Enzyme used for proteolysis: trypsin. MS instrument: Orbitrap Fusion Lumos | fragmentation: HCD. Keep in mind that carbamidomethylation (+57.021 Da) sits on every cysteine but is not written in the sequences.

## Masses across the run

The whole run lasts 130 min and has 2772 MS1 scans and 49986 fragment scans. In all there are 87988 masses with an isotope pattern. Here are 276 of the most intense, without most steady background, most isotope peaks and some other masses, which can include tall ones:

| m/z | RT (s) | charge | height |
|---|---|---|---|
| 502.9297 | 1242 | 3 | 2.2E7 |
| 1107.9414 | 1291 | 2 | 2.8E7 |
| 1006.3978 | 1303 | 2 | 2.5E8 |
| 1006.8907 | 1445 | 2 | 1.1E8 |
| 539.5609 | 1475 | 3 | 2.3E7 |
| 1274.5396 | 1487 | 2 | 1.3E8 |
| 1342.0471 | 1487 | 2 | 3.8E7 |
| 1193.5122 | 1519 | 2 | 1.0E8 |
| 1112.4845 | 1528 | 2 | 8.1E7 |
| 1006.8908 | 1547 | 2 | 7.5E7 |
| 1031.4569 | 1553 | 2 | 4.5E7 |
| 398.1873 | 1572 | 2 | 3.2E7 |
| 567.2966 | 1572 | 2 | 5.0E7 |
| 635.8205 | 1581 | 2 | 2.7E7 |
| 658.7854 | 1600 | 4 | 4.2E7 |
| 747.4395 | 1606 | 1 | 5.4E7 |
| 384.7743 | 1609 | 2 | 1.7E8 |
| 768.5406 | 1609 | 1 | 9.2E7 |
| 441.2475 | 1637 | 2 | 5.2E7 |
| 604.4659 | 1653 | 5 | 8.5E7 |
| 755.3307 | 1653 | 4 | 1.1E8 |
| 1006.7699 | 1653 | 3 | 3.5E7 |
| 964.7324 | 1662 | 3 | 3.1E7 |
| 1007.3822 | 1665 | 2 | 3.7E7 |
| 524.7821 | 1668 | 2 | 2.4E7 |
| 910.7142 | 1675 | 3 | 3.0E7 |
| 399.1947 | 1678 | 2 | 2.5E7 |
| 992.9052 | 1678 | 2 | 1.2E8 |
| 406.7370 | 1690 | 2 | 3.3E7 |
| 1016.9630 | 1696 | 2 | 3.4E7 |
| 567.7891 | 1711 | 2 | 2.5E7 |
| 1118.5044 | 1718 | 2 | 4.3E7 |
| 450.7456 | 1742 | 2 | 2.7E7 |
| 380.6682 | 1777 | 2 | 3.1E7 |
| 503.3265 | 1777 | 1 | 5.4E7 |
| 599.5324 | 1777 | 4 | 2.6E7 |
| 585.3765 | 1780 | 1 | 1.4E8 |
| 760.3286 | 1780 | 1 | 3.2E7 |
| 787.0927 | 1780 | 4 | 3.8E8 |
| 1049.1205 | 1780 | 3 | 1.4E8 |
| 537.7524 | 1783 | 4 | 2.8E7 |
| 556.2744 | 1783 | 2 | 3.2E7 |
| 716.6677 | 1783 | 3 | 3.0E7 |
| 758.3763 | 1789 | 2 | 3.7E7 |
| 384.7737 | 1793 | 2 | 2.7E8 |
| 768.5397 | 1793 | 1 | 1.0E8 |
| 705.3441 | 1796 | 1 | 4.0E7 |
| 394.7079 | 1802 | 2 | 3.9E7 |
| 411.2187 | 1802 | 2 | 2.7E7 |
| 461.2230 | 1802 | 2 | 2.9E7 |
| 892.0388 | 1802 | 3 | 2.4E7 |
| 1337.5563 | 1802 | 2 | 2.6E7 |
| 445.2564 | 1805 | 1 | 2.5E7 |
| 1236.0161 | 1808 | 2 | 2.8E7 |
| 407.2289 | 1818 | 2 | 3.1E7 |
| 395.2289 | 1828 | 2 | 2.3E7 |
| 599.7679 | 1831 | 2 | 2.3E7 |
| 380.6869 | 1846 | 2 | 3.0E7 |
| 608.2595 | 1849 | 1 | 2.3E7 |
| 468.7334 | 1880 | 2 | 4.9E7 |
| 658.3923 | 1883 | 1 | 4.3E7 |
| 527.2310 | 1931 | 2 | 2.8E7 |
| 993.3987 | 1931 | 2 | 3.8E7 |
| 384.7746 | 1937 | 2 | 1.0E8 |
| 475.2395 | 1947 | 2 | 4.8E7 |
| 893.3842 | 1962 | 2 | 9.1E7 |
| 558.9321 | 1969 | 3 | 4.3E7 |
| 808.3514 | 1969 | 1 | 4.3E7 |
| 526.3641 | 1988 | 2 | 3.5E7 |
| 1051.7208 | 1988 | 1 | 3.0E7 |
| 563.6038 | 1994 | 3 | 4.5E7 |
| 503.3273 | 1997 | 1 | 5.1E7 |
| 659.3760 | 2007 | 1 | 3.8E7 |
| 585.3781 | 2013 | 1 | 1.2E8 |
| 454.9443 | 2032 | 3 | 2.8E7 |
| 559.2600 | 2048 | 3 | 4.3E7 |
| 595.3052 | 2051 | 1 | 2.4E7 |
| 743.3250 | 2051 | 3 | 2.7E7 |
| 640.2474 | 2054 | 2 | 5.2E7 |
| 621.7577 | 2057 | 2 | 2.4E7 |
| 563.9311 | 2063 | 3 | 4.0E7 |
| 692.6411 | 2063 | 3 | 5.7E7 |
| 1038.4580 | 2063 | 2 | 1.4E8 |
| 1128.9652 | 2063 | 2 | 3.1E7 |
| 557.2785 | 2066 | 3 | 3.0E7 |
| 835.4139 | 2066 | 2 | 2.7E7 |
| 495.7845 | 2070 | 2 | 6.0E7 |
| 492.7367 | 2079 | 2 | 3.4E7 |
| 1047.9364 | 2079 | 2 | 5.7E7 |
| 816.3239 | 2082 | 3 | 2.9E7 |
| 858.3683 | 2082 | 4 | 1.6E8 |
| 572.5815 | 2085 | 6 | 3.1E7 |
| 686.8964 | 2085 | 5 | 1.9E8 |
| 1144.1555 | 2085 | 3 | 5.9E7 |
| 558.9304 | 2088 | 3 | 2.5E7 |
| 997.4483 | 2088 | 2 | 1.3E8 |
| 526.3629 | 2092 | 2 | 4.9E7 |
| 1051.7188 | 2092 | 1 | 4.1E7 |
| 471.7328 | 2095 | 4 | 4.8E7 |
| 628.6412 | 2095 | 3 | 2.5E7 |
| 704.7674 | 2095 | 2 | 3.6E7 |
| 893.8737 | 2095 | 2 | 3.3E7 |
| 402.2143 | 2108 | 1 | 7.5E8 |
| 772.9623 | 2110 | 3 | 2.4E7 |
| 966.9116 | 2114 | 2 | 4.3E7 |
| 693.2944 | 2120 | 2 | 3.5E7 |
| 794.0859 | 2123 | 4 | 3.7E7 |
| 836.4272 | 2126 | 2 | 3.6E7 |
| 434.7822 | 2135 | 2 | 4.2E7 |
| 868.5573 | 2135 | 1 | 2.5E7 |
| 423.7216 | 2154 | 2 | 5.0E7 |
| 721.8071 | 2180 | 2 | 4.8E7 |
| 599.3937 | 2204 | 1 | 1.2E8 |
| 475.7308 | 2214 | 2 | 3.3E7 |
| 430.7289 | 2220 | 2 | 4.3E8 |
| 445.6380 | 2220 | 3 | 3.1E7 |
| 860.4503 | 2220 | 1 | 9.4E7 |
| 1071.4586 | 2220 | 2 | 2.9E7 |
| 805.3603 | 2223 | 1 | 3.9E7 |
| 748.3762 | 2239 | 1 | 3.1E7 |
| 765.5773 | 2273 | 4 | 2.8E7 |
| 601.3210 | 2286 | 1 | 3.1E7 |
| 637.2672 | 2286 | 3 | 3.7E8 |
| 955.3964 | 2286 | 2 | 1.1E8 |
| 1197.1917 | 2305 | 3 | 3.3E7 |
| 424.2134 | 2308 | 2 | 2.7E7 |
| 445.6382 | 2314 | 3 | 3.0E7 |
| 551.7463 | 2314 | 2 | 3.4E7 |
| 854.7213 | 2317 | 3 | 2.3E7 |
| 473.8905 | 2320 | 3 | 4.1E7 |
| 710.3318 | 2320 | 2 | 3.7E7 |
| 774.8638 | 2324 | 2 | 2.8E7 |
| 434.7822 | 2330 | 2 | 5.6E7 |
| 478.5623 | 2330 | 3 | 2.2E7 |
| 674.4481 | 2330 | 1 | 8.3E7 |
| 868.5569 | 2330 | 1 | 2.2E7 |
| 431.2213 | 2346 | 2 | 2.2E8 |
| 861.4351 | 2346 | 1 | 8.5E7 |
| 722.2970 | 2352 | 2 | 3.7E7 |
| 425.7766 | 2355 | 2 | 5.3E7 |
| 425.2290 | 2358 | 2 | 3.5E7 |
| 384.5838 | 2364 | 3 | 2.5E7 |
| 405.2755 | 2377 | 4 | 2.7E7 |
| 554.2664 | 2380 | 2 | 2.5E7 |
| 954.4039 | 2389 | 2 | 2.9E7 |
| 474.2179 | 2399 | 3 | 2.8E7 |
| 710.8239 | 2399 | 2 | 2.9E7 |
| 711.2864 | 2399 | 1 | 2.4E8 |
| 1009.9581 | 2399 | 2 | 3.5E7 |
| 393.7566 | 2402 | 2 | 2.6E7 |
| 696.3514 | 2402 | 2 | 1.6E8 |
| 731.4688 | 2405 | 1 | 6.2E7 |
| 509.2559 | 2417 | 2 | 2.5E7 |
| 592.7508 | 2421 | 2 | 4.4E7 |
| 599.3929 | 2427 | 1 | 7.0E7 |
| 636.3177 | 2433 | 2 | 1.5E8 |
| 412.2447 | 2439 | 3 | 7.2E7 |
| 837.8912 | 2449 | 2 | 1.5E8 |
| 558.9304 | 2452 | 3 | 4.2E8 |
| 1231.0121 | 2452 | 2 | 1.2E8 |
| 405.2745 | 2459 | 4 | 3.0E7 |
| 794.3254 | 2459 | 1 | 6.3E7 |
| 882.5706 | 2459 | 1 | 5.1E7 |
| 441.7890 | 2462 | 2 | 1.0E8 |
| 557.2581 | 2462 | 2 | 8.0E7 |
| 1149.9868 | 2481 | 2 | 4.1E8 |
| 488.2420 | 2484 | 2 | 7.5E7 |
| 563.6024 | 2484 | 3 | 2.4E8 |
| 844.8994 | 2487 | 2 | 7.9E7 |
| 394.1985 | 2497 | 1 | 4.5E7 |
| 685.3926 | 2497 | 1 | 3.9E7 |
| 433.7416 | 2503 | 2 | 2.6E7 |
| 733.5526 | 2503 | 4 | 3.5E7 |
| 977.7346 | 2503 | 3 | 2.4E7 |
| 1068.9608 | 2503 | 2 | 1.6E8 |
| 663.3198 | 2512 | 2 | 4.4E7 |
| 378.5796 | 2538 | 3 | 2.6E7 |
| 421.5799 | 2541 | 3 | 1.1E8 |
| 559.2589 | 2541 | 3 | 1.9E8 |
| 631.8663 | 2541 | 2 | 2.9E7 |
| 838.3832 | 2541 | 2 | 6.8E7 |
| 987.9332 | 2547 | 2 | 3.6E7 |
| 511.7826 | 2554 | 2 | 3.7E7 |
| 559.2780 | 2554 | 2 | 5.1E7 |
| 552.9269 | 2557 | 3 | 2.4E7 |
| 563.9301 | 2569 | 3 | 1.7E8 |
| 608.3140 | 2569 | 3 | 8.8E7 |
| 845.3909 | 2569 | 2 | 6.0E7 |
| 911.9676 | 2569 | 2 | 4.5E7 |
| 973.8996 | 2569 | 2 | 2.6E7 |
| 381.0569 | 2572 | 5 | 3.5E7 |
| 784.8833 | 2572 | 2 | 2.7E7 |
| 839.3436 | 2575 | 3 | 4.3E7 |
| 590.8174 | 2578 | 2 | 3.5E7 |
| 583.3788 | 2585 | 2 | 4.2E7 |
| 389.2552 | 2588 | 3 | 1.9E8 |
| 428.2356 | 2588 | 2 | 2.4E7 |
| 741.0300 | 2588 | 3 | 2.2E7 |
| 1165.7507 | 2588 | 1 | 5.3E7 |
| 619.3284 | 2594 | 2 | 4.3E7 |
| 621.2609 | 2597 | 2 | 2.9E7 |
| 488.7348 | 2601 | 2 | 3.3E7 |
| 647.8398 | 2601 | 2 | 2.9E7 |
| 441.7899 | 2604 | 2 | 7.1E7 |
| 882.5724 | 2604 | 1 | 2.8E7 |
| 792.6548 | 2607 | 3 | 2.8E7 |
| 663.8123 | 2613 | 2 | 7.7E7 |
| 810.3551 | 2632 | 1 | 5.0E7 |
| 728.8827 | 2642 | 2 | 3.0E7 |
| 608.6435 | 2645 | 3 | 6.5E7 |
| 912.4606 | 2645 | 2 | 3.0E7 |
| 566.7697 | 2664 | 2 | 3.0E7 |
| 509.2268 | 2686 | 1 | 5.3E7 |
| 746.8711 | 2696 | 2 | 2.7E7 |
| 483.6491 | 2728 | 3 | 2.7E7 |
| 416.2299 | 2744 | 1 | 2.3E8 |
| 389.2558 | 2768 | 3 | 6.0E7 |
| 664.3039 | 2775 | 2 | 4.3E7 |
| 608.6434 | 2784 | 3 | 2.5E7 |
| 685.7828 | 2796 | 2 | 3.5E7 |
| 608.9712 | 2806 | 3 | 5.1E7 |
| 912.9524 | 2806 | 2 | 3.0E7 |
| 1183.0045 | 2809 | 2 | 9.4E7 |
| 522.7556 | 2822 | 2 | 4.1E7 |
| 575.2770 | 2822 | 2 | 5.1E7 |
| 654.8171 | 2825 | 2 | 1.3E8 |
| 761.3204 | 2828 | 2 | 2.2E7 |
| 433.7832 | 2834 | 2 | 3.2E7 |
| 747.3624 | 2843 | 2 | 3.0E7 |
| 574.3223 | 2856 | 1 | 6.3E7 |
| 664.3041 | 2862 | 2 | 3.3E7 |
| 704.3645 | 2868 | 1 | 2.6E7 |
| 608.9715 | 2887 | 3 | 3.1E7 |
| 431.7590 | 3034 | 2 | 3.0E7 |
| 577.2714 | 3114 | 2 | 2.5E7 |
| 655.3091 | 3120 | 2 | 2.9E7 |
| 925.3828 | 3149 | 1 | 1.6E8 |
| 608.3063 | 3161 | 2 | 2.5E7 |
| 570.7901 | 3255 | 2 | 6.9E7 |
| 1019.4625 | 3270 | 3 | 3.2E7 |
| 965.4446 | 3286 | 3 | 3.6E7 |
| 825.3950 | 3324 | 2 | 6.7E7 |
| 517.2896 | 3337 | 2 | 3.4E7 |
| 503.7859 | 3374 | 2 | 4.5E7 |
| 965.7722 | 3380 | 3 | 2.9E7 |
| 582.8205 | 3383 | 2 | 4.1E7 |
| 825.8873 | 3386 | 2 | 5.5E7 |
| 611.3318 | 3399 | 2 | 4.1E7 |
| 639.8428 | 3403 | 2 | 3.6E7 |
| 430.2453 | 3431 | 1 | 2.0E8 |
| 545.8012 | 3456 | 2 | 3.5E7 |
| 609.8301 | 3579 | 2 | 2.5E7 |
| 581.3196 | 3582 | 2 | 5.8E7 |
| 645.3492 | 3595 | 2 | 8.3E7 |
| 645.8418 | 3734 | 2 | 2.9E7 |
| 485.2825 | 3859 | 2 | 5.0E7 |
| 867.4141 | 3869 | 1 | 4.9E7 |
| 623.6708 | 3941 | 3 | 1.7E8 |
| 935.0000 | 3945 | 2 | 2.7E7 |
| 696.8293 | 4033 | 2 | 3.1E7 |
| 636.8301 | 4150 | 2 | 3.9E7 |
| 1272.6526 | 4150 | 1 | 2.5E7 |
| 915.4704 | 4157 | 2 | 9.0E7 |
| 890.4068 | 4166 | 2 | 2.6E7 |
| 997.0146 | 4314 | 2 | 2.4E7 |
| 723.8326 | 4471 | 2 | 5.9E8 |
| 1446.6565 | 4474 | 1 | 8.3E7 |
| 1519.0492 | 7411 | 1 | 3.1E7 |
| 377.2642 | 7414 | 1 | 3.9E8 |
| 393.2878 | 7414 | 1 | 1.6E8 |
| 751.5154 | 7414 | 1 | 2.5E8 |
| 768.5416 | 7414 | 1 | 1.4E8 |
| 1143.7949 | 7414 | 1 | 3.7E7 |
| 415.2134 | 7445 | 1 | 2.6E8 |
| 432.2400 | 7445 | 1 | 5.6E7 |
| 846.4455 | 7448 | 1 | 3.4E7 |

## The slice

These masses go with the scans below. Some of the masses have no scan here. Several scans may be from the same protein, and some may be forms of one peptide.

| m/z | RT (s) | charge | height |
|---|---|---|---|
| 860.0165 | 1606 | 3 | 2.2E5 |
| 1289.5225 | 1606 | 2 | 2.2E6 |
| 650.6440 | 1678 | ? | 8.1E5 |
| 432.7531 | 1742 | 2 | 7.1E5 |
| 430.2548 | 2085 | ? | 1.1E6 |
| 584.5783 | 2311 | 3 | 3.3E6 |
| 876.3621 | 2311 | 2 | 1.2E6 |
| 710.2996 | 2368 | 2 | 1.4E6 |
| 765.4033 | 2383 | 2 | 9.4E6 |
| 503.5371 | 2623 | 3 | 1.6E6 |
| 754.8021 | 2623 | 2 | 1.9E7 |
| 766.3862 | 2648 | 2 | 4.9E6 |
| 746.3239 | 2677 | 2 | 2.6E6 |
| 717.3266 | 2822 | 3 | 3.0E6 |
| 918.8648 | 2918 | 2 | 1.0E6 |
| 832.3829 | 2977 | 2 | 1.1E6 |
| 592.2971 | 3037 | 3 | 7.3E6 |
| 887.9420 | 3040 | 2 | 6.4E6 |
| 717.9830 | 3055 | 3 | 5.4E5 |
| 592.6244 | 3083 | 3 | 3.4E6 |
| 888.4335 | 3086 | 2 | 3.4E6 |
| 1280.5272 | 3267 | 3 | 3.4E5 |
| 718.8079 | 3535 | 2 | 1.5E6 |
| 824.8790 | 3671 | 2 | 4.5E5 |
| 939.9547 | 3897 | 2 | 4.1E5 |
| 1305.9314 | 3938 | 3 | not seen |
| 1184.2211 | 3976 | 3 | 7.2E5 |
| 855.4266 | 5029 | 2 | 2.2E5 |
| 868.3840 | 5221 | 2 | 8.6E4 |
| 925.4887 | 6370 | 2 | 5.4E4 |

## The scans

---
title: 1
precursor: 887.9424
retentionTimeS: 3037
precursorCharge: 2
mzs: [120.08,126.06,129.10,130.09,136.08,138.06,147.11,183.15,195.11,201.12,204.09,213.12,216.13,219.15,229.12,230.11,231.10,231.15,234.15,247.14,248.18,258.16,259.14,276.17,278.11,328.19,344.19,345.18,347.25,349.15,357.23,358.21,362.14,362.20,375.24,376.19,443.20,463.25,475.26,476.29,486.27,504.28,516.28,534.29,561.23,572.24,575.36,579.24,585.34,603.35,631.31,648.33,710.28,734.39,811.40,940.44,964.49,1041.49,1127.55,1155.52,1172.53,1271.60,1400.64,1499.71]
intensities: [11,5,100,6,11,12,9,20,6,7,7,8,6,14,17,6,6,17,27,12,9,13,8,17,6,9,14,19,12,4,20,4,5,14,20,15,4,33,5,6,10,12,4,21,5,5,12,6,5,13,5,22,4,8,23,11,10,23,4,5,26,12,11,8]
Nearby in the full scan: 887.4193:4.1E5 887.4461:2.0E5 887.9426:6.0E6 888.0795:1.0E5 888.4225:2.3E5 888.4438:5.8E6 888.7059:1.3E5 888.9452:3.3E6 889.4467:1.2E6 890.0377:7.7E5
Peak labels:
120.08 imm(F)
129.10 y1-H2O
130.09 y1-NH3
136.08 imm(Y)
147.11 y1
201.12 VE-CO internal
216.13 y2-H2O
219.15 FV-CO internal
229.12 VE internal
230.11 TQ internal
231.10 TE internal
234.15 y2
247.14 FV internal
248.18 a2
258.16 b2-H2O
259.14 b2-NH3
276.17 b2
278.11 YN internal
328.19 VEV internal
344.19 y3-H2O
345.18 y3-NH3
347.25 a3
349.15 YNA internal
357.23 b3-H2O
358.21 b3-NH3
362.14 MTE internal
362.20 y3
375.24 b3
376.19 FVE internal
463.25 y4
475.26 FVEV internal
476.29 a4
486.27 b4-H2O
504.28 b4
516.28 y5-H2O
534.29 y5
575.36 a5
585.34 b5-H2O
603.35 b5
631.31 y6-NH3
648.33 y6
734.39 b6
811.40 y7
940.44 y8
964.49 b8
1041.49 y9
1127.55 b9
1172.53 y10
1271.60 y11
1400.64 y12
1499.71 y13
Proposed sequence: KFVEVMTEYNATQSK
Assignment confidence: 0.99

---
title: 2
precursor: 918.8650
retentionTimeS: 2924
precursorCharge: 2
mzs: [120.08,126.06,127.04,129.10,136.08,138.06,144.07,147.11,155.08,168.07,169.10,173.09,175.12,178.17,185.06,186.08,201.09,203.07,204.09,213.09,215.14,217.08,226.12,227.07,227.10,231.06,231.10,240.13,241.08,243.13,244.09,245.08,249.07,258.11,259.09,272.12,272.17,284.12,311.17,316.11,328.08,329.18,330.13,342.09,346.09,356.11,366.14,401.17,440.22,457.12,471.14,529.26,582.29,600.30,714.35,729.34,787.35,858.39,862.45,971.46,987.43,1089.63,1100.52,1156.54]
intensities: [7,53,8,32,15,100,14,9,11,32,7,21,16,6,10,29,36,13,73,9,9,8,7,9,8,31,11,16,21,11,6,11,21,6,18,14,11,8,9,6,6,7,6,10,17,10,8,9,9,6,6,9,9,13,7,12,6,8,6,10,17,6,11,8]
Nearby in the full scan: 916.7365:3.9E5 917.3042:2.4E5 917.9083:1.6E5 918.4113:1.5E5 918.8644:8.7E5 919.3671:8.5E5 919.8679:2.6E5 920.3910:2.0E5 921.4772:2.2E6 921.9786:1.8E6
Peak labels:
173.09 a2
201.09 b2
231.06 y2-H2O
249.07 y2
272.12 b3
311.17 AEK-H2O internal
329.18 AEK internal
330.13 EAE internal
346.09 y3-H2O
401.17 b4
529.26 b5
582.29 b6-H2O
600.30 b6
729.34 b7
858.39 b8
987.43 b9
1100.52 b10
Proposed sequence: AEAEKAEEELEEDDDD
Assignment confidence: 0.99

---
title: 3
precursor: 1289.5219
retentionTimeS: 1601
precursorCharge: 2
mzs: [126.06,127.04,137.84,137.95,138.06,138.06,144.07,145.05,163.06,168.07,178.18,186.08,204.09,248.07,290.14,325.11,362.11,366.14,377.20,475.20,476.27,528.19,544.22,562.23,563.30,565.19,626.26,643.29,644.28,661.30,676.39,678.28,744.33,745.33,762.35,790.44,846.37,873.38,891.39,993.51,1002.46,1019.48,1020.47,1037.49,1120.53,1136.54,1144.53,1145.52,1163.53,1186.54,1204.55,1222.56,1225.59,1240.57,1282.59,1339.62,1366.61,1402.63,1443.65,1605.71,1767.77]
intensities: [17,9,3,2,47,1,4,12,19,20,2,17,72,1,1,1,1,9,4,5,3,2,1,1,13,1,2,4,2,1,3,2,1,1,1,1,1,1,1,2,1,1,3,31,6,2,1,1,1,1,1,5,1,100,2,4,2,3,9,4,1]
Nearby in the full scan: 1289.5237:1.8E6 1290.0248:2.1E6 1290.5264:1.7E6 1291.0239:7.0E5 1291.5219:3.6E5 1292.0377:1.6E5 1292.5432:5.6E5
Peak labels:
138.06 oxonium HexNAc fragment
144.07 oxonium HexNAc fragment
168.07 oxonium HexNAc-2H2O
186.08 oxonium HexNAc-H2O
204.09 oxonium HexNAc
248.07 b2
362.11 b3
366.14 oxonium HexHexNAc
377.20 y3
475.20 b4
476.27 y4
528.19 oxonium Hex2HexNAc
544.22 b5-H2O
562.23 b5
563.30 y5
643.29 b6-H2O
644.28 b6-NH3
661.30 b6
676.39 y6
744.33 b7-H2O
745.33 b7-NH3
762.35 b7
790.44 y7
873.38 b8-H2O
891.39 b8
1037.49 Y0
1240.57 Y1
1443.65 Y2
1605.71 Y3
1767.77 Y4
Proposed sequence: SCN(+1540.53)ISVTEK
Assignment confidence: 0.90

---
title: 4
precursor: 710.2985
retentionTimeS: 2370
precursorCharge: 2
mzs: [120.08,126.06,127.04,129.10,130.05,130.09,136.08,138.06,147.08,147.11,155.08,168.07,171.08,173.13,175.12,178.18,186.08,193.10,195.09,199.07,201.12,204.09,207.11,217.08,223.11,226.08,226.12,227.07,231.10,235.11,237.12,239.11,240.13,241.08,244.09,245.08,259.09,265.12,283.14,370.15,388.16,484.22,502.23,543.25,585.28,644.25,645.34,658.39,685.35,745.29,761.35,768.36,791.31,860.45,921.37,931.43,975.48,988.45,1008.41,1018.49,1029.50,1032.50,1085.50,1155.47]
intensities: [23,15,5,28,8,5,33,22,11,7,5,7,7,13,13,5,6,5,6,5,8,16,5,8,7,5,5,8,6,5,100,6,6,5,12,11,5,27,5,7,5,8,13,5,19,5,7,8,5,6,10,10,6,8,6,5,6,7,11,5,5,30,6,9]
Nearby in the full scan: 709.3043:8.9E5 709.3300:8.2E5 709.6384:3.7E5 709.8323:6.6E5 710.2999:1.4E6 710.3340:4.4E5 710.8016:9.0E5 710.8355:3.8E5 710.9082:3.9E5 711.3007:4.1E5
Peak labels:
120.08 imm(F)
136.08 imm(Y)
237.12 a2
265.12 b2
484.22 y5-H2O
502.23 y5
761.35 y8
921.37 y9
1008.41 y10
1155.47 y11
Proposed sequence: TYFSCTSAHTSTG
Assignment confidence: 0.85
Alternative assignments: another sequence or form, probability 0.15

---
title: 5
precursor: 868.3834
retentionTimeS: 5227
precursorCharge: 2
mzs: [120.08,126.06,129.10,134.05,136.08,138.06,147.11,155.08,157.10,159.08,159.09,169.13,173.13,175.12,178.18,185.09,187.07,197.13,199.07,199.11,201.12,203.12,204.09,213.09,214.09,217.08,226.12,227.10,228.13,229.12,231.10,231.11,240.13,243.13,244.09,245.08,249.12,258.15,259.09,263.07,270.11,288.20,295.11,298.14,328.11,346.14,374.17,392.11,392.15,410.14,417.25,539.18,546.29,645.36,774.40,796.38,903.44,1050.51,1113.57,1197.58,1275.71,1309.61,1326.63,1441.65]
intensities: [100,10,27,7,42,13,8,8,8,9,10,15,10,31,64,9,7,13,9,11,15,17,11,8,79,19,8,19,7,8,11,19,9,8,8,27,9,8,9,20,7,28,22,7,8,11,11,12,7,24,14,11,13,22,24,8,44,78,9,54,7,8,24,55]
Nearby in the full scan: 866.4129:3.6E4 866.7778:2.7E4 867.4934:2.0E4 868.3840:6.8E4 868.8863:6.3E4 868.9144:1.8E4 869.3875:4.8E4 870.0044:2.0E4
Peak labels:
120.08 imm(F)
175.12 y1
201.12 Q(+0.98)V-CO internal
217.08 DE-CO internal
229.12 Q(+0.98)V internal
231.10 EQ(+0.98)-CO internal
231.11 b2-CH4SO
243.13 EI internal
245.08 DE internal
259.09 EQ(+0.98) internal
263.07 M(+15.99)D internal
288.20 y2
295.11 b2
346.14 b3-CH4SO
392.11 M(+15.99)DE internal
392.15 DEF internal
410.14 b3
417.25 y3
539.18 b4
546.29 y4
645.36 y5
774.40 y6
903.44 y7
1050.51 y8
1197.58 y9
1309.61 y10-NH3
1326.63 y10
1441.65 y11
Proposed sequence: FM(+15.99)DEFFEQ(+0.98)VEEIR
Assignment confidence: 0.99

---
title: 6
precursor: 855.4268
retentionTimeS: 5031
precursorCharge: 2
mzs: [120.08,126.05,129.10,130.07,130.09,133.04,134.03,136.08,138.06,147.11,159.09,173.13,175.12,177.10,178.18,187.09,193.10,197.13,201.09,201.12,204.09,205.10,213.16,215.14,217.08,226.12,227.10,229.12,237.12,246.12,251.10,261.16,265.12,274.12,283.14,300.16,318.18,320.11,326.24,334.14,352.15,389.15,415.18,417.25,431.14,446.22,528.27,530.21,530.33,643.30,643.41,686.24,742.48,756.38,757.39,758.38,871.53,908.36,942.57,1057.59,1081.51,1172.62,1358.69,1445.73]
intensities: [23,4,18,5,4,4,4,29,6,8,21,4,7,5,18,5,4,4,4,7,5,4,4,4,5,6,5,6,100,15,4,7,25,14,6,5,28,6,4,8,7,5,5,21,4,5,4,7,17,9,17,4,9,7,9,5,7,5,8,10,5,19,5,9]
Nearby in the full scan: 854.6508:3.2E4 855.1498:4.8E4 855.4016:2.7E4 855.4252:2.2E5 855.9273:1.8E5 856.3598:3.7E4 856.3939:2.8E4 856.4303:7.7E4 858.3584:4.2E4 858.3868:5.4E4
Peak labels:
129.10 y1-H2O
130.09 y1-NH3
136.08 imm(Y)
147.11 y1
159.09 imm(W)
201.09 AQ(+0.98) internal
201.12 Q(+0.98)V-CO internal
213.16 VI internal
229.12 Q(+0.98)V internal
237.12 a2
246.12 SW-CO internal
251.10 YS internal
261.16 y2
265.12 b2
274.12 SW internal
300.16 AQ(+0.98)V internal
318.18 y3
326.24 VIL internal
334.14 b3-H2O
352.15 b3
389.15 SWD internal
415.18 N(+0.98)AQ(+0.98)V internal
417.25 y4
431.14 DN(+0.98)AQ(+0.98) internal
530.33 y5
643.41 y6
742.48 y7
871.53 y8
942.57 y9
1057.59 y10
1172.62 y11
1358.69 y12
1445.73 y13
Proposed sequence: TYSWDN(+0.98)AQ(+0.98)VILVGNK
Assignment confidence: 0.50
Alternative assignments: TYSWDN(+0.98)AQ(+0.98)VLLVGNK, probability 0.50

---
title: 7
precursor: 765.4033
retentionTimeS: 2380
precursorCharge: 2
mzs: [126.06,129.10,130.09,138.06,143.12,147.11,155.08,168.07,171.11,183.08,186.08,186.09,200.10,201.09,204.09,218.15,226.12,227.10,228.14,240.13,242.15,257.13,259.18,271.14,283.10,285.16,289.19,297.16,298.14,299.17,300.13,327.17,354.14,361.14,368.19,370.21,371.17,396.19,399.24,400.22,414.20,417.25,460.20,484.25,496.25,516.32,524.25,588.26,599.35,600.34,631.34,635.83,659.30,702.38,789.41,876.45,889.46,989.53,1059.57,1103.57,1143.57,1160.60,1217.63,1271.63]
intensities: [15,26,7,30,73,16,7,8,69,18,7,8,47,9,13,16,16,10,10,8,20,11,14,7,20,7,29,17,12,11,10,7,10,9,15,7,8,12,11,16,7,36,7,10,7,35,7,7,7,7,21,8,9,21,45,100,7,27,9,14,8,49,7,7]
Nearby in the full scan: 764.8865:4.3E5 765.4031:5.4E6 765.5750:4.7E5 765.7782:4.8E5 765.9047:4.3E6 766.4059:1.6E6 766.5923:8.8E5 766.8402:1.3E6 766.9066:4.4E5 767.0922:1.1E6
Peak labels:
129.10 y1-H2O
130.09 y1-NH3
143.12 a2
147.11 y1
171.11 b2
186.09 QG internal
200.10 AQ internal
218.15 y2
228.14 NL internal
242.15 b3
257.13 AQG internal
271.14 QAA internal
285.16 GNL internal
289.19 y3
299.17 VAQ internal
300.13 QGN internal
361.14 SSAD internal
370.21 b4
371.17 AQGN internal
399.24 y4-H2O
400.22 y4-NH3
414.20 ADVQ internal
417.25 y4
516.32 y5
524.25 b6-NH3
631.34 y6
635.83 y13-H2O^2
702.38 y7
789.41 y8
876.45 y9
989.53 y10
1103.57 y11
1143.57 y12-NH3
1160.60 y12
1271.63 y13-NH3
Proposed sequence: AVAQGNLSSADVQAAK
Assignment confidence: 0.99

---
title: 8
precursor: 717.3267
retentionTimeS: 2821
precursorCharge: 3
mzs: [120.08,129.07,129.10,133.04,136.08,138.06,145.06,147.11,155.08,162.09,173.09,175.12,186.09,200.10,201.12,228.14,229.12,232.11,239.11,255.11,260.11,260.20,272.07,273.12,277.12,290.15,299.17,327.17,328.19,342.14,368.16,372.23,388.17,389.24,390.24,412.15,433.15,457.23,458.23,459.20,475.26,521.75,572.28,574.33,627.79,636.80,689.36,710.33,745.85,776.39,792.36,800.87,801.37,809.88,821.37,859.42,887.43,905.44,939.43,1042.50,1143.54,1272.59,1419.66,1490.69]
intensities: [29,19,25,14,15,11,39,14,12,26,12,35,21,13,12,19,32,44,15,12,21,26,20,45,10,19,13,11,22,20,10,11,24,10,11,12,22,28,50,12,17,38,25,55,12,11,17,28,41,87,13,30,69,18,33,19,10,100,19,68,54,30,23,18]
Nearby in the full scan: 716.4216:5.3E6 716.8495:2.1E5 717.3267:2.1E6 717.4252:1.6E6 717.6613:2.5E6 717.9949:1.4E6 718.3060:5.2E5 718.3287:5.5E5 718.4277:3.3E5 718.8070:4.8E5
Peak labels:
120.08 imm(F)
133.04 imm(C(cam))
145.06 b2
175.12 y1
186.09 GQ internal
200.10 QA internal
228.14 VQ internal
232.11 CV-CO internal
239.11 TH internal
255.11 b3-H2O
260.11 CV internal
273.12 b3
277.12 FE internal
299.17 VQA internal
368.16 ETH internal
388.17 QCV internal
433.15 b4
458.23 y4-NH3
459.20 CVQA internal
475.26 y4
521.75 y9^2
572.28 y10^2
574.33 y5
627.79 y11-H2O^2
636.80 y11^2
689.36 y6
710.33 y12^2
745.85 y13^2
776.39 y7
800.87 y14-H2O^2
801.37 y14-NH3^2
809.88 y14^2
859.42 y15^2
887.43 y8-H2O
905.44 y8
939.43 y16^2
1042.50 y9
1143.54 y10
1272.59 y11
1419.66 y12
1490.69 y13
Proposed sequence: SGQCVQAFETHESDVNSVR
Assignment confidence: 0.99

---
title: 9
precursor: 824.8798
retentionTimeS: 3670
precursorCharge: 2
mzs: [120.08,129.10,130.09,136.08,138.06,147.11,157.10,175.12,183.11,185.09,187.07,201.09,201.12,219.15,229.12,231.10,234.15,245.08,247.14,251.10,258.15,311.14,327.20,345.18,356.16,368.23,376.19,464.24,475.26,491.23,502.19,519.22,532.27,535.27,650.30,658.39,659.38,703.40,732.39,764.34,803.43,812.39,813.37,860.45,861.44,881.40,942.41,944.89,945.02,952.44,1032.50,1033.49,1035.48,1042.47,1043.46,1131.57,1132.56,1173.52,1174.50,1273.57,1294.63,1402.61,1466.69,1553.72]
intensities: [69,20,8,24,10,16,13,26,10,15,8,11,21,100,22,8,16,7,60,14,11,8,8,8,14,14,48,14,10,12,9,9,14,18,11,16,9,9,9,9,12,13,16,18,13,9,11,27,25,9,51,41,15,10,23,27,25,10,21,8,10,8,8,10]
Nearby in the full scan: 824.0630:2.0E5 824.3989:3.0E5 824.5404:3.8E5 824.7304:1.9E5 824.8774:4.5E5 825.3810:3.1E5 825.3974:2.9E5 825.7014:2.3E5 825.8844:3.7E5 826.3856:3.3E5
Peak labels:
120.08 imm(F)
129.10 y1-H2O
130.09 y1-NH3
136.08 imm(Y)
147.11 y1
187.07 N(+0.98)A internal
201.12 VE-CO internal
219.15 a2
229.12 VE internal
231.10 TE internal
234.15 y2
247.14 b2
345.18 y3-H2O
376.19 b3
464.24 y4
475.26 b4
535.27 y5
650.30 y6
813.37 y7
942.41 y8
1043.46 y9
1174.50 y10
1273.57 y11
1402.61 y12
Proposed sequence: FVEVMTEYN(+0.98)ATQ(+0.98)SK
Assignment confidence: 0.99

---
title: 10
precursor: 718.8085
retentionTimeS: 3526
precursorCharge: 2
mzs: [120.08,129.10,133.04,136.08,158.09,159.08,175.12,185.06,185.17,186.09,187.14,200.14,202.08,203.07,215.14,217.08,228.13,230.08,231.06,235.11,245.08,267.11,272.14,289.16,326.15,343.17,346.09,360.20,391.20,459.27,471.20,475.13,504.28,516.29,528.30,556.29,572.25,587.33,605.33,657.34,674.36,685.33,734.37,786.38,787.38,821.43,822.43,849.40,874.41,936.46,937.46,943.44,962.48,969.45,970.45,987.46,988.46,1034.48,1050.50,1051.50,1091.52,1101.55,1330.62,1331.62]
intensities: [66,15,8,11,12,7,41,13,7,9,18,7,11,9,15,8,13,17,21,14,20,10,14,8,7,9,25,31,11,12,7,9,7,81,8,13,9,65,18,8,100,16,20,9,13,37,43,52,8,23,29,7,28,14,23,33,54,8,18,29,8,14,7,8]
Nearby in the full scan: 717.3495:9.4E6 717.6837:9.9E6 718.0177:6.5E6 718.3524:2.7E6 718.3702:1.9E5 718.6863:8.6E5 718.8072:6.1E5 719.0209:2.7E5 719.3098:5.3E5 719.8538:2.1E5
Peak labels:
158.09 y1-NH3
175.12 y1
203.07 a2
231.06 b2
346.09 b3
391.20 y3
475.13 b4
504.28 y4
605.33 y5
734.37 y6
849.40 y7
962.48 y8
1091.52 y9
Proposed sequence: DDDELDETLSER
Assignment confidence: 0.99

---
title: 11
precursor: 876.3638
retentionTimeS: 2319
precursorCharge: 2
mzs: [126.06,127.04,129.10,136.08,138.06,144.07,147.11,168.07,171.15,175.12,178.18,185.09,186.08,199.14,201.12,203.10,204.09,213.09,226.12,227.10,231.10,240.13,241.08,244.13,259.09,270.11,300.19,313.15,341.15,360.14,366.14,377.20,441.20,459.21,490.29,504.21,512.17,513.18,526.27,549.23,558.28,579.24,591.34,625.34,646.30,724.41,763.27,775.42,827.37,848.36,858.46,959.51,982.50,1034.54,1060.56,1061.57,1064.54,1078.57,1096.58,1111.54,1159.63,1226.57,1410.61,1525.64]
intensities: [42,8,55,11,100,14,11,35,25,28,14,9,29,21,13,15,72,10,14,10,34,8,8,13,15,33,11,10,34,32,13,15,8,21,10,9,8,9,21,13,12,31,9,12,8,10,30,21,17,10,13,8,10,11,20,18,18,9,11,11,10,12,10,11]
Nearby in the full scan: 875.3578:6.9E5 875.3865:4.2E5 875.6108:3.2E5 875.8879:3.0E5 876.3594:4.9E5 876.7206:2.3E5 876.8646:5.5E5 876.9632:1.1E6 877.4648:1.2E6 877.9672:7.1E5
Peak labels:
175.12 y1
226.12 b2-H2O
227.10 b2-NH3
244.13 b2
313.15 b3-H3PO4
526.27 y4
625.34 y5
724.41 y6
827.37 prec-H3PO4^2
982.50 y8
1111.54 y9
1226.57 y10
1410.61 y12-H3PO4
1525.64 y13-H3PO4
Proposed sequence: KDS(+79.97)DDEEEVVHVDR
Assignment confidence: 0.99

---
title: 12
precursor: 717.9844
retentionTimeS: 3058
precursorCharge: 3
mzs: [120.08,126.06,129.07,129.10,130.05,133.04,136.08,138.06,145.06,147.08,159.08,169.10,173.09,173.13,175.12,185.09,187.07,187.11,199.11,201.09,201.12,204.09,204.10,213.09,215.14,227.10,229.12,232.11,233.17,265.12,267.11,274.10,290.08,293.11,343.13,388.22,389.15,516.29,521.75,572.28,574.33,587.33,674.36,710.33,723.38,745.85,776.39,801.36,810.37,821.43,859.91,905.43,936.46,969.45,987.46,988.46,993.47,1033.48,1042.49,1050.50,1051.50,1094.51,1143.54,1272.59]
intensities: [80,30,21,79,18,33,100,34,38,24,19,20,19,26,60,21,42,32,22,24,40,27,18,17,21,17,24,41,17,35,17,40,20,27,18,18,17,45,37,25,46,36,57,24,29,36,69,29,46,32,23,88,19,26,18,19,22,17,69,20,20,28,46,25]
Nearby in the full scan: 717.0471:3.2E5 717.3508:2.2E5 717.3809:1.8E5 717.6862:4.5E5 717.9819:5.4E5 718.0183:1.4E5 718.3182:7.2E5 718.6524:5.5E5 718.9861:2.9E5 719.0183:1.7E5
Against scan 8, the neutral mass is about 1.97 Da heavier. Recurring here: that scan's y8, y9, y9^2, y10, y10^2, y11, y12^2 and y13^2.
Peak labels:
120.08 imm(F)
133.04 imm(C(cam))
145.06 b2
175.12 y1
274.10 b3
389.15 Q(+0.98)CV internal
521.75 y9^2
572.28 y10^2
574.33 y5
710.33 y12^2
745.85 y13^2
776.39 y7
801.36 y14-H2O^2
810.37 y14^2
859.91 y15^2
905.43 y8
1042.49 y9
1143.54 y10
1272.59 y11
Proposed sequence: SGQ(+0.98)CVQ(+0.98)AFETHESDVNSVR
Assignment confidence: 0.98

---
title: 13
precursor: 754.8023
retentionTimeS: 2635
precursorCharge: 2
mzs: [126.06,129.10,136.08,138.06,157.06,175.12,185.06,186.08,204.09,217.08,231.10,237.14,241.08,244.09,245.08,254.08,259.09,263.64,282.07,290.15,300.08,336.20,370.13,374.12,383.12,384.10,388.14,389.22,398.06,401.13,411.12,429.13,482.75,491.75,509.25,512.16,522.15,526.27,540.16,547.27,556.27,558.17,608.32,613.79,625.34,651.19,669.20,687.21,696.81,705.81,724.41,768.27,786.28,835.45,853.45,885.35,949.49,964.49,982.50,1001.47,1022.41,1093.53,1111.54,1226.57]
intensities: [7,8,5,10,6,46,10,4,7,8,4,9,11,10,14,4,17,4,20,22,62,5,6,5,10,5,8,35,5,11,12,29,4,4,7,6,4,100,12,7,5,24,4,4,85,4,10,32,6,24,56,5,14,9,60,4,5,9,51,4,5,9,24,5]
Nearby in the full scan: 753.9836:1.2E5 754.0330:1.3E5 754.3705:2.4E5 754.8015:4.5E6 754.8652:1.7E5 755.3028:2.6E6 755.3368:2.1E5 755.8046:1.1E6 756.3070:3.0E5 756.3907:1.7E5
Compared with scan 11, the neutral mass is about 243.12 Da lighter. Recurring here: scan 11's y1, y4, y5, y6, y8, y9 and y10.
Peak labels:
175.12 y1
185.06 b2-H3PO4
217.08 DE-CO internal
231.10 EE-CO internal
237.14 VH internal
241.08 EE-H2O internal
245.08 DE internal
259.09 EE internal
290.15 y2
300.08 b3-H3PO4
336.20 VVH internal
370.13 EEE-H2O internal
374.12 DEE internal
388.14 EEE internal
389.22 y3
398.06 b3
429.13 b4-H3PO4
482.75 y8-H2O^2
491.75 y8^2
509.25 y4-NH3
526.27 y4
547.27 y9-H2O^2
556.27 y9^2
558.17 b5-H3PO4
608.32 y5-NH3
613.79 y10^2
625.34 y5
687.21 b6-H3PO4
705.81 prec-H3PO4^2
724.41 y6
786.28 b7-H3PO4
835.45 y7-H2O
853.45 y7
885.35 b8-H3PO4
964.49 y8-H2O
982.50 y8
1022.41 b9-H3PO4
1093.53 y9-H2O
1111.54 y9
1226.57 y10
Proposed sequence: S(+79.97)DDEEEVVHVDR
Assignment confidence: 0.99

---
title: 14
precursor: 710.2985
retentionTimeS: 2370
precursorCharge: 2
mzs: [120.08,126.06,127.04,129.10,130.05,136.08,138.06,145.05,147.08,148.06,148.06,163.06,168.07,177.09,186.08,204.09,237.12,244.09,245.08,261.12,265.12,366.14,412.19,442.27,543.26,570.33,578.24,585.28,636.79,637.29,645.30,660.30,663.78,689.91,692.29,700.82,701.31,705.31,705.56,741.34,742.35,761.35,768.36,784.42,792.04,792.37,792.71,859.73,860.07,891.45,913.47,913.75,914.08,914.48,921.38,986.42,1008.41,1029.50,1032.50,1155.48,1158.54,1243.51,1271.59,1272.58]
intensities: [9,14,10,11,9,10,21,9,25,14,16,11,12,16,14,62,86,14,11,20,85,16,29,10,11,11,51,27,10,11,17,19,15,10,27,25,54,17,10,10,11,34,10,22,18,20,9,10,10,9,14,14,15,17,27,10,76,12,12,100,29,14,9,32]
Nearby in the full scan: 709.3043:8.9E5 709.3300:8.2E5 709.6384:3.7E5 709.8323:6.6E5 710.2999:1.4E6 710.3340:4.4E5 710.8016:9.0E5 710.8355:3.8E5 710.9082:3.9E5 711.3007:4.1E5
Same precursor as scan 4 and at about the same time. Recurring here: that scan's b2, y8, y9, y10 and y11.
Peak labels:
120.08 imm(F)
136.08 imm(Y)
177.09 y2
237.12 a2
265.12 b2
412.19 b3
578.24 y11^2
660.30 y7
663.78 b12-H2O^2
761.35 y8
921.38 y9
1008.41 y10
1155.48 y11
1243.51 b11
Proposed sequence: TYFSCTSAHTSTG
Assignment confidence: 0.99

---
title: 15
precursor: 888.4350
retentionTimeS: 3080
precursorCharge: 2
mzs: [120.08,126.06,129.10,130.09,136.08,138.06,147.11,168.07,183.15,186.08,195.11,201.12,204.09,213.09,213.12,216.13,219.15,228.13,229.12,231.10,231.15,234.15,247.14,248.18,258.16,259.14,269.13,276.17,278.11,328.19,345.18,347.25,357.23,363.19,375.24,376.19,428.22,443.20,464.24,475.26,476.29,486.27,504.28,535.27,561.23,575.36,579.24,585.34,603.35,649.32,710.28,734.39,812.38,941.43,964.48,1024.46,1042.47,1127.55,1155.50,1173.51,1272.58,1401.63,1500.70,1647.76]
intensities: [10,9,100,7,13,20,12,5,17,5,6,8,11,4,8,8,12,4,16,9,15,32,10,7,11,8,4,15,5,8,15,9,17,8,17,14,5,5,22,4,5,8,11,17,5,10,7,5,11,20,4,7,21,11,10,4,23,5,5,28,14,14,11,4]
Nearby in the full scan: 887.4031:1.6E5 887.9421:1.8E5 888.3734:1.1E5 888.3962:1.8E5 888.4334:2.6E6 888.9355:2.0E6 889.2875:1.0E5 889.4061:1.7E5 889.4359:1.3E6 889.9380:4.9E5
Against scan 1, the neutral mass is about 0.99 Da heavier. Recurring here: that scan's b3, b4, b5, b6, b8, b9, y1 and y2. Moved by the same mass: scan 1's y3 to 363.19, y4 to 464.24, y5 to 535.27, y6 to 649.32, y7 to 812.38.
Peak labels:
120.08 imm(F)
129.10 y1-H2O
130.09 y1-NH3
136.08 imm(Y)
147.11 y1
201.12 VE-CO internal
213.09 TE-H2O internal
216.13 y2-H2O
219.15 FV-CO internal
229.12 VE internal
231.10 TE internal
234.15 y2
247.14 FV internal
248.18 a2
258.16 b2-H2O
259.14 b2-NH3
276.17 b2
278.11 YN internal
328.19 VEV internal
345.18 y3-H2O
347.25 a3
357.23 b3-H2O
363.19 y3
375.24 b3
376.19 FVE internal
464.24 y4
475.26 FVEV internal
476.29 a4
486.27 b4-H2O
504.28 b4
535.27 y5
575.36 a5
585.34 b5-H2O
603.35 b5
649.32 y6
734.39 b6
812.38 y7
941.43 y8
964.48 b8
1024.46 y9-H2O
1042.47 y9
1127.55 b9
1155.50 y10-H2O
1173.51 y10
1272.58 y11
1401.63 y12
1500.70 y13
1647.76 y14
Proposed sequence: KFVEVMTEYNATQ(+0.98)SK
Assignment confidence: 0.99

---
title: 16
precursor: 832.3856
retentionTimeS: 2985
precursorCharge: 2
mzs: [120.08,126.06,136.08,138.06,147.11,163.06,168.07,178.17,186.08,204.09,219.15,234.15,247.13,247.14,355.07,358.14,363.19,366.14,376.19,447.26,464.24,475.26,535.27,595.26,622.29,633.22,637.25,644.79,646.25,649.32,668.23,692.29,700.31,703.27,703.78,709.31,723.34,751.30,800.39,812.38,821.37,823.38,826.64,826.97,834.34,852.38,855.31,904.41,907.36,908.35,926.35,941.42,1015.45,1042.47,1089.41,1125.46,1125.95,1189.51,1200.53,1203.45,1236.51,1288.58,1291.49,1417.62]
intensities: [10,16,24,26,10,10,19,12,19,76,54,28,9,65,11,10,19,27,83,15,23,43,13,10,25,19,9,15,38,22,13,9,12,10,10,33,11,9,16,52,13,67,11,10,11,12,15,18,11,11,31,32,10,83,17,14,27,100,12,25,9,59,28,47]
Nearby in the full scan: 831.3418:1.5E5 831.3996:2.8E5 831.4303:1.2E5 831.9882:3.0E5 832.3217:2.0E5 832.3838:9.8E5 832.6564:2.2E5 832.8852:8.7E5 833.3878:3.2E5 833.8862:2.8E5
Against scan 9, the neutral mass is about 15.01 Da heavier. Recurring here: scan 9's b2, b3, b4, y1, y2, y4 and y5. Moved by the same mass: that scan's y10 to 1189.51, y11 to 1288.58, y12 to 1417.62.
Peak labels:
120.08 imm(F)
136.08 imm(Y)
147.11 y1
219.15 a2
234.15 y2
247.14 b2
363.19 y3
376.19 b3
447.26 a4
464.24 y4
475.26 b4
535.27 y5
595.26 y10^2
622.29 b5
644.79 y11^2
649.32 y6
700.31 y12-H2O^2
709.31 y12^2
723.34 b6
800.39 prec-CH4SO^2
812.38 y7
823.38 prec-H2O^2
852.38 b7
941.42 y8
1015.45 b8
1042.47 y9
1189.51 y10
1200.53 b10
1288.58 y11
1417.62 y12
Proposed sequence: FVEVM(+15.99)TEYNATQ(+0.98)SK
Assignment confidence: 0.99

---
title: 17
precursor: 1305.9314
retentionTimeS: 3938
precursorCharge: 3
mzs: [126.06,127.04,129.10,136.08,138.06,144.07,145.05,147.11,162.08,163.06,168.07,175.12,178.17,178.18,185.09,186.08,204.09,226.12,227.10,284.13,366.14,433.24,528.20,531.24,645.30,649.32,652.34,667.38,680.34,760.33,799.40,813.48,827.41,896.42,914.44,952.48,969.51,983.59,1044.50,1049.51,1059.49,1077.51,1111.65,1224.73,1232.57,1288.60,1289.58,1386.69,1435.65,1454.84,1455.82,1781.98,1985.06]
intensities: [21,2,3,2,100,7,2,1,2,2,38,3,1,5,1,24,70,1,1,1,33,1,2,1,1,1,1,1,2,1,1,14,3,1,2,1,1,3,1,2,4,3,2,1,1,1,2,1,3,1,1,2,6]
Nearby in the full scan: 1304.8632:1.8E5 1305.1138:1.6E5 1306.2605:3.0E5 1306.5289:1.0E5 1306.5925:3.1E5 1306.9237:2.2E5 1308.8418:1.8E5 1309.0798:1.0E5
Peak labels:
129.10 y1-H2O
138.06 oxonium HexNAc fragment
144.07 oxonium HexNAc fragment
147.11 y1
168.07 oxonium HexNAc-2H2O
186.08 oxonium HexNAc-H2O
204.09 oxonium HexNAc
226.12 PGA internal
366.14 oxonium HexHexNAc
528.20 oxonium Hex2HexNAc
799.40 b7
813.48 y9
952.48 b9-NH3
969.51 b9
983.59 y11
1111.65 y12
1224.73 y13
1454.84 y15
1781.98 Y0
1985.06 Y1
Proposed sequence: NNVTEIQGIPGAASGLIK plus an N-glycan near 2134 Da; its composition is open
Assignment confidence: 0.90

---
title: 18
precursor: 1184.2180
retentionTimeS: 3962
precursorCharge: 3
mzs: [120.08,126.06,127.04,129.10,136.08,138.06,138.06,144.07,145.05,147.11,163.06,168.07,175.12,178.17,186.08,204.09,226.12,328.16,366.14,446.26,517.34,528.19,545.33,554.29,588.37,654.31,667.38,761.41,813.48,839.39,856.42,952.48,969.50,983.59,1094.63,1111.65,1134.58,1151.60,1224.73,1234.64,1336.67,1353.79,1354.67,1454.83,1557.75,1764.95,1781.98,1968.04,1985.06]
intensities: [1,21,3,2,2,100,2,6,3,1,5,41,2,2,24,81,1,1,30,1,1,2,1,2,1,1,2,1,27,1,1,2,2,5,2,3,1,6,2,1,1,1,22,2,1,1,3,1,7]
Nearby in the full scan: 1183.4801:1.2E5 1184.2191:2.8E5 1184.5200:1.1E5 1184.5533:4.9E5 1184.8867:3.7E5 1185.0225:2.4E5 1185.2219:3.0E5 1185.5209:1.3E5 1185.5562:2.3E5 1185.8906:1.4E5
Peak labels:
129.10 y1-H2O
138.06 oxonium HexNAc fragment
144.07 oxonium HexNAc fragment
147.11 y1
168.07 oxonium HexNAc-2H2O
186.08 oxonium HexNAc-H2O
204.09 oxonium HexNAc
226.12 PGA internal
328.16 b3
366.14 oxonium HexHexNAc
517.34 y5
528.19 oxonium Hex2HexNAc
588.37 y6
654.31 b6-NH3
813.48 y9
839.39 b8-NH3
856.42 b8
952.48 b9-NH3
969.50 b9
983.59 y11
1094.63 y12-NH3
1111.65 y12
1224.73 y13
1353.79 y14
1454.83 y15
1781.98 Y0
1985.06 Y1
Proposed sequence: NNVTEIQGIPGAASGLIK carrying about 1769 Da of N-glycan of unsettled composition
Assignment confidence: 0.90

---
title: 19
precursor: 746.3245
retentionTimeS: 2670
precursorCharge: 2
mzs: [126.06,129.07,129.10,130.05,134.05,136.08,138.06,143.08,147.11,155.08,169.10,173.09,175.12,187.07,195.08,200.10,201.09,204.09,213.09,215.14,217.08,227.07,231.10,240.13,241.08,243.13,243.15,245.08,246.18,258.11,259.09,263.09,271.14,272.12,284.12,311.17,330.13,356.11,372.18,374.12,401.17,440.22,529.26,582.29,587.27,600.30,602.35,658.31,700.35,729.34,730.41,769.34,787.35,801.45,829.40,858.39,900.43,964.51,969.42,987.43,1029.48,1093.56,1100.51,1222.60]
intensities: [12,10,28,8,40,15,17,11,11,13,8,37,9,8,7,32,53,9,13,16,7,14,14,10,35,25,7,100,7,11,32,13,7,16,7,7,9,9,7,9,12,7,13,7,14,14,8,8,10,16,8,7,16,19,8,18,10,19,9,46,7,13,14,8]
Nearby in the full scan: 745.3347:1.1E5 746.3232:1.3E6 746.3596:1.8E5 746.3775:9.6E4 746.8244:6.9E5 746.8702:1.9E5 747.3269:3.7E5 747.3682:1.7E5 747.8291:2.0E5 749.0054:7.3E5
Compared with scan 2, this peptide measures about 345.08 Da lighter. The peaks in common include that scan's b3, b4, b5, b6, b7, b8, b9 and b10.
Peak labels:
134.05 y1
173.09 a2
201.09 b2
215.14 EL-CO internal
231.10 EE-CO internal
241.08 EE-H2O internal
243.13 EL internal
245.08 y2-H2O
259.09 EE internal
263.09 y2
272.12 b3
330.13 EAE internal
372.18 EEL internal
374.12 y3-H2O
401.17 b4
529.26 b5
582.29 b6-H2O
600.30 b6
729.34 b7
858.39 b8
969.42 b9-H2O
987.43 b9
1100.51 b10
Proposed sequence: AEAEKAEEELEED
Assignment confidence: 0.99

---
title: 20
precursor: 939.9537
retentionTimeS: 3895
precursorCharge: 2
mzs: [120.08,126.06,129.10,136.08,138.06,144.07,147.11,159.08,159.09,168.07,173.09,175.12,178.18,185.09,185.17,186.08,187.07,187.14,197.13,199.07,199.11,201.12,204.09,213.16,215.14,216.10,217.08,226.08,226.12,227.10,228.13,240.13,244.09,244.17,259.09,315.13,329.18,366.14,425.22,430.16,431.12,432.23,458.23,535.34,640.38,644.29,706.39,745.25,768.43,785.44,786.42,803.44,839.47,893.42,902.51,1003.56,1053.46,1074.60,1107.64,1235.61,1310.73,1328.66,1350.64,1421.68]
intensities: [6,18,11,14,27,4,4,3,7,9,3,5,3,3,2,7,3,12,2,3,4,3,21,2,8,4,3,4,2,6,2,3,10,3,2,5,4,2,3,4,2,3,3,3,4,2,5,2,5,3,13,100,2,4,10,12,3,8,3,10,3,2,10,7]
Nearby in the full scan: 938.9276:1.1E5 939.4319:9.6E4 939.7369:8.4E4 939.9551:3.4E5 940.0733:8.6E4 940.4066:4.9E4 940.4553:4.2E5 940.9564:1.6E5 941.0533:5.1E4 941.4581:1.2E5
Peak labels: no assignments
Proposed sequence: no reliable match

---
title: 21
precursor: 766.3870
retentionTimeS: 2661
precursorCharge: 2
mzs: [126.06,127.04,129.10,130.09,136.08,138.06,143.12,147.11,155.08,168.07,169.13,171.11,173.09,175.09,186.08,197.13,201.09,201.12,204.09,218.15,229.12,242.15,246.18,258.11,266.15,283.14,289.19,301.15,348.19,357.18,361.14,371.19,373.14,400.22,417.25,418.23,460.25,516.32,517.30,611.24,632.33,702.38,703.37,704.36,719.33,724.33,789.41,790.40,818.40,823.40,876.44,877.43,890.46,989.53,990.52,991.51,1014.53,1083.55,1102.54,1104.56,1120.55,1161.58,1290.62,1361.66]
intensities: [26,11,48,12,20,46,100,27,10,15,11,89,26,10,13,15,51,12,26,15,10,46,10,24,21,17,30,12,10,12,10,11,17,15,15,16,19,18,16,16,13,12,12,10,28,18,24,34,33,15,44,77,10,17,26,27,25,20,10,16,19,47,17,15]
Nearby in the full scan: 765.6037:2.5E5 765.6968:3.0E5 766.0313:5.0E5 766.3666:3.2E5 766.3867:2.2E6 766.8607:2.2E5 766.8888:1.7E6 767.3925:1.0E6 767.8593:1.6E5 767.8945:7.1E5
Compared with scan 7, the neutral mass is about 1.97 Da heavier. The peaks in common include scan 7's b2, b3, y1, y2 and y3.
Peak labels:
129.10 y1-H2O
130.09 y1-NH3
143.12 a2
147.11 y1
171.11 b2
173.09 AQ(+0.98)-CO internal
201.09 AQ(+0.98) internal
201.12 y2-NH3
218.15 y2
229.12 VQ(+0.98) internal
242.15 b3
258.11 AQ(+0.98)G internal
289.19 y3
357.18 VAQ(+0.98)G internal
361.14 SSAD internal
371.19 b4
400.22 y4-H2O
418.23 y4
517.30 y5
632.33 y6
703.37 y7
790.40 y8
877.43 y9
990.52 y10
991.51 y10 iso1
1104.56 y11
1161.58 y12
1290.62 y13
1361.66 y14
Proposed sequence: AVAQ(+0.98)GNLSSADVQ(+0.98)AAK
Assignment confidence: 0.65
Alternative assignments: AVAQ(+0.98)GN(+0.98)LSSADVQAAK, probability 0.35

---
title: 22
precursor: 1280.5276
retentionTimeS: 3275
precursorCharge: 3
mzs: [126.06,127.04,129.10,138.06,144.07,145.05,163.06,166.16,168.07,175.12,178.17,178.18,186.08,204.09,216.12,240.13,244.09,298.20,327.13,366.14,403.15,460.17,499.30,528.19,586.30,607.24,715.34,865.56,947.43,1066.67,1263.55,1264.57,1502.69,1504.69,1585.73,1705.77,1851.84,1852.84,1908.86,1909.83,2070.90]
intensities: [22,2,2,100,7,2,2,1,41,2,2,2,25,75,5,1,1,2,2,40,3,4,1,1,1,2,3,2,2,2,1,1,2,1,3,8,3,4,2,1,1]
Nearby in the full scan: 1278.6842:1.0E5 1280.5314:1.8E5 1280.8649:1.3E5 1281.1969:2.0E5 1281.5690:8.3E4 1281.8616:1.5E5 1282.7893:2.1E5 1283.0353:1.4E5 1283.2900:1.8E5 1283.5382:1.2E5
Peak labels:
138.06 oxonium HexNAc fragment
144.07 oxonium HexNAc fragment
168.07 oxonium HexNAc-2H2O
175.12 y1
186.08 oxonium HexNAc-H2O
204.09 oxonium HexNAc
366.14 oxonium HexHexNAc
528.19 oxonium Hex2HexNAc
586.30 y4
715.34 y5
1502.69 Y0
1705.77 Y1
1851.84 Y1+Fuc
1852.84 Y1+Fuc iso1
1908.86 Y2
2070.90 Y3
Proposed sequence: LLN(+2336.85)ATCDEYFTR
Assignment confidence: 0.90

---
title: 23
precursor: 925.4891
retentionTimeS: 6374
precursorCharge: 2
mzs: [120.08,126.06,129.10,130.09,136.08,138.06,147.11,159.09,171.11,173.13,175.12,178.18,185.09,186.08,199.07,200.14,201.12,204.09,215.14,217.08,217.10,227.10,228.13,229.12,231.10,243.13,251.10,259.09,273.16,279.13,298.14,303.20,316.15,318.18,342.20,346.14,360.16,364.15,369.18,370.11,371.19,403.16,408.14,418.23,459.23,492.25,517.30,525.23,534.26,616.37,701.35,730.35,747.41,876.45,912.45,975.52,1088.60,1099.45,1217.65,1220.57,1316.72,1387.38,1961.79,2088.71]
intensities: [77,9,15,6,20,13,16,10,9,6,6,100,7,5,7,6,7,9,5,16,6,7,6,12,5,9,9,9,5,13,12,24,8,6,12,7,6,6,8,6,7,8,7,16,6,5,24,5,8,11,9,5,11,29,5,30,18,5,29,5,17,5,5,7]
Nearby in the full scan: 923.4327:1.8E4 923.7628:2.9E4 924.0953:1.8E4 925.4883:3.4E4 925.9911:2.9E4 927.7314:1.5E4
Peak labels:
120.08 imm(F)
129.10 y1-H2O
130.09 y1-NH3
147.11 y1
171.11 b2
199.07 SE-H2O internal
201.12 EV-CO internal
215.14 EL-CO internal
217.08 SE internal
229.12 EV internal
243.13 EL internal
298.14 SEV-H2O internal
303.20 y3
316.15 SEV internal
318.18 b3
342.20 VEL internal
346.14 FSE-H2O internal
360.16 VQ(+0.98)M internal
364.15 FSE internal
371.19 VVDG internal
418.23 y4
459.23 VQ(+0.98)MV internal
517.30 y5
534.26 b5
616.37 y6
747.41 y7
876.45 y8
975.52 y9
1088.60 y10
1217.65 y11
1316.72 y12
Proposed sequence: LGFSEVELVQ(+0.98)MVVDGVK
Assignment confidence: 0.99

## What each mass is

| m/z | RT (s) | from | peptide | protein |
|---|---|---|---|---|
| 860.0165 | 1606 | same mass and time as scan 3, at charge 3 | SCN(+1540.53)ISVTEK | Emb |
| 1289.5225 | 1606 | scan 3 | SCN(+1540.53)ISVTEK | Emb |
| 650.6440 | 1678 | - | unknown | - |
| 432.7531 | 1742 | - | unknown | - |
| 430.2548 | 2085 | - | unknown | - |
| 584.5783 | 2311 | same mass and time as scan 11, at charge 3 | KDS(+79.97)DDEEEVVHVDR | Stx1b |
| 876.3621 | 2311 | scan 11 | KDS(+79.97)DDEEEVVHVDR | Stx1b |
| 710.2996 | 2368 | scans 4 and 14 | TYFSCTSAHTSTG | Sdha |
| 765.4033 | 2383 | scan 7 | AVAQGNLSSADVQAAK | Uqcrc2 |
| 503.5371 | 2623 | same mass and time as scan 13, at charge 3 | S(+79.97)DDEEEVVHVDR | Stx1b |
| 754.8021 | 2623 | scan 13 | S(+79.97)DDEEEVVHVDR | Stx1b |
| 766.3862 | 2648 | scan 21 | AVAQ(+0.98)GNLSSADVQ(+0.98)AAK (site uncertain) | Uqcrc2 |
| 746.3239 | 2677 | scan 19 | AEAEKAEEELEED | Tomm22 |
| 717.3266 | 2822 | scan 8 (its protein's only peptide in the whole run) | SGQCVQAFETHESDVNSVR | Gnb5 (rests on one peptide) |
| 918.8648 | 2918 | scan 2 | AEAEKAEEELEEDDDD | Tomm22 |
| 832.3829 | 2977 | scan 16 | FVEVM(+15.99)TEYNATQ(+0.98)SK | Stx1b |
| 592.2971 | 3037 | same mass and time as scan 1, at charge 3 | KFVEVMTEYNATQSK | Stx1b |
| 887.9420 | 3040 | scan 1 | KFVEVMTEYNATQSK | Stx1b |
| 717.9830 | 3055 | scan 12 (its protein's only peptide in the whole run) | SGQ(+0.98)CVQ(+0.98)AFETHESDVNSVR | Gnb5 (rests on one peptide) |
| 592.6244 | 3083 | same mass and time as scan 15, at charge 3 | KFVEVMTEYNATQ(+0.98)SK | Stx1b |
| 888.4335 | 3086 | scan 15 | KFVEVMTEYNATQ(+0.98)SK | Stx1b |
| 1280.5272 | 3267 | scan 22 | LLN(+2336.85)ATCDEYFTR | Slc12a5 |
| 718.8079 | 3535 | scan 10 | DDDELDETLSER | Tomm22 |
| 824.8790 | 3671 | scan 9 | FVEVMTEYN(+0.98)ATQ(+0.98)SK | Stx1b |
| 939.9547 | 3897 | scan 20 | unknown | - |
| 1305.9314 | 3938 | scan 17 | NNVTEIQGIPGAASGLIK, glycosylated (about 2134 Da of glycan, composition uncertain) | Slc12a5 |
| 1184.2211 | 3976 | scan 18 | NNVTEIQGIPGAASGLIK carrying about 1769 Da of N-glycan of unsettled composition | Slc12a5 |
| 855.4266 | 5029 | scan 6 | TYSWDN(+0.98)AQ(+0.98)VILVGNK (I or L uncertain) | Rab3a (or a close relative) |
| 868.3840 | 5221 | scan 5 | FM(+15.99)DEFFEQ(+0.98)VEEIR | Stx1b (or a close relative) |
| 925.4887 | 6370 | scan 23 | LGFSEVELVQ(+0.98)MVVDGVK | Ckb |

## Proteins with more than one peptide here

- Scans 1, 5, 9, 11, 13, 15 and 16: 5 peptides of Syntaxin-1B (Stx1b, P61264). These scans cover residues 12-25, 28-40 and 125-139 of its 288 residues. 1 of the peptides could also come from a close relative.
- Scans 2, 10 and 19: 3 peptides of Mitochondrial import receptor subunit TOM22 homolog (Tomm22, Q9CPQ3). These scans cover residues 23-47 of its 142 residues.
- Scans 17, 18 and 22: 2 peptides of Solute carrier family 12 member 5 (Slc12a5, Q91V14). These scans cover residues 349-378 of its 1138 residues.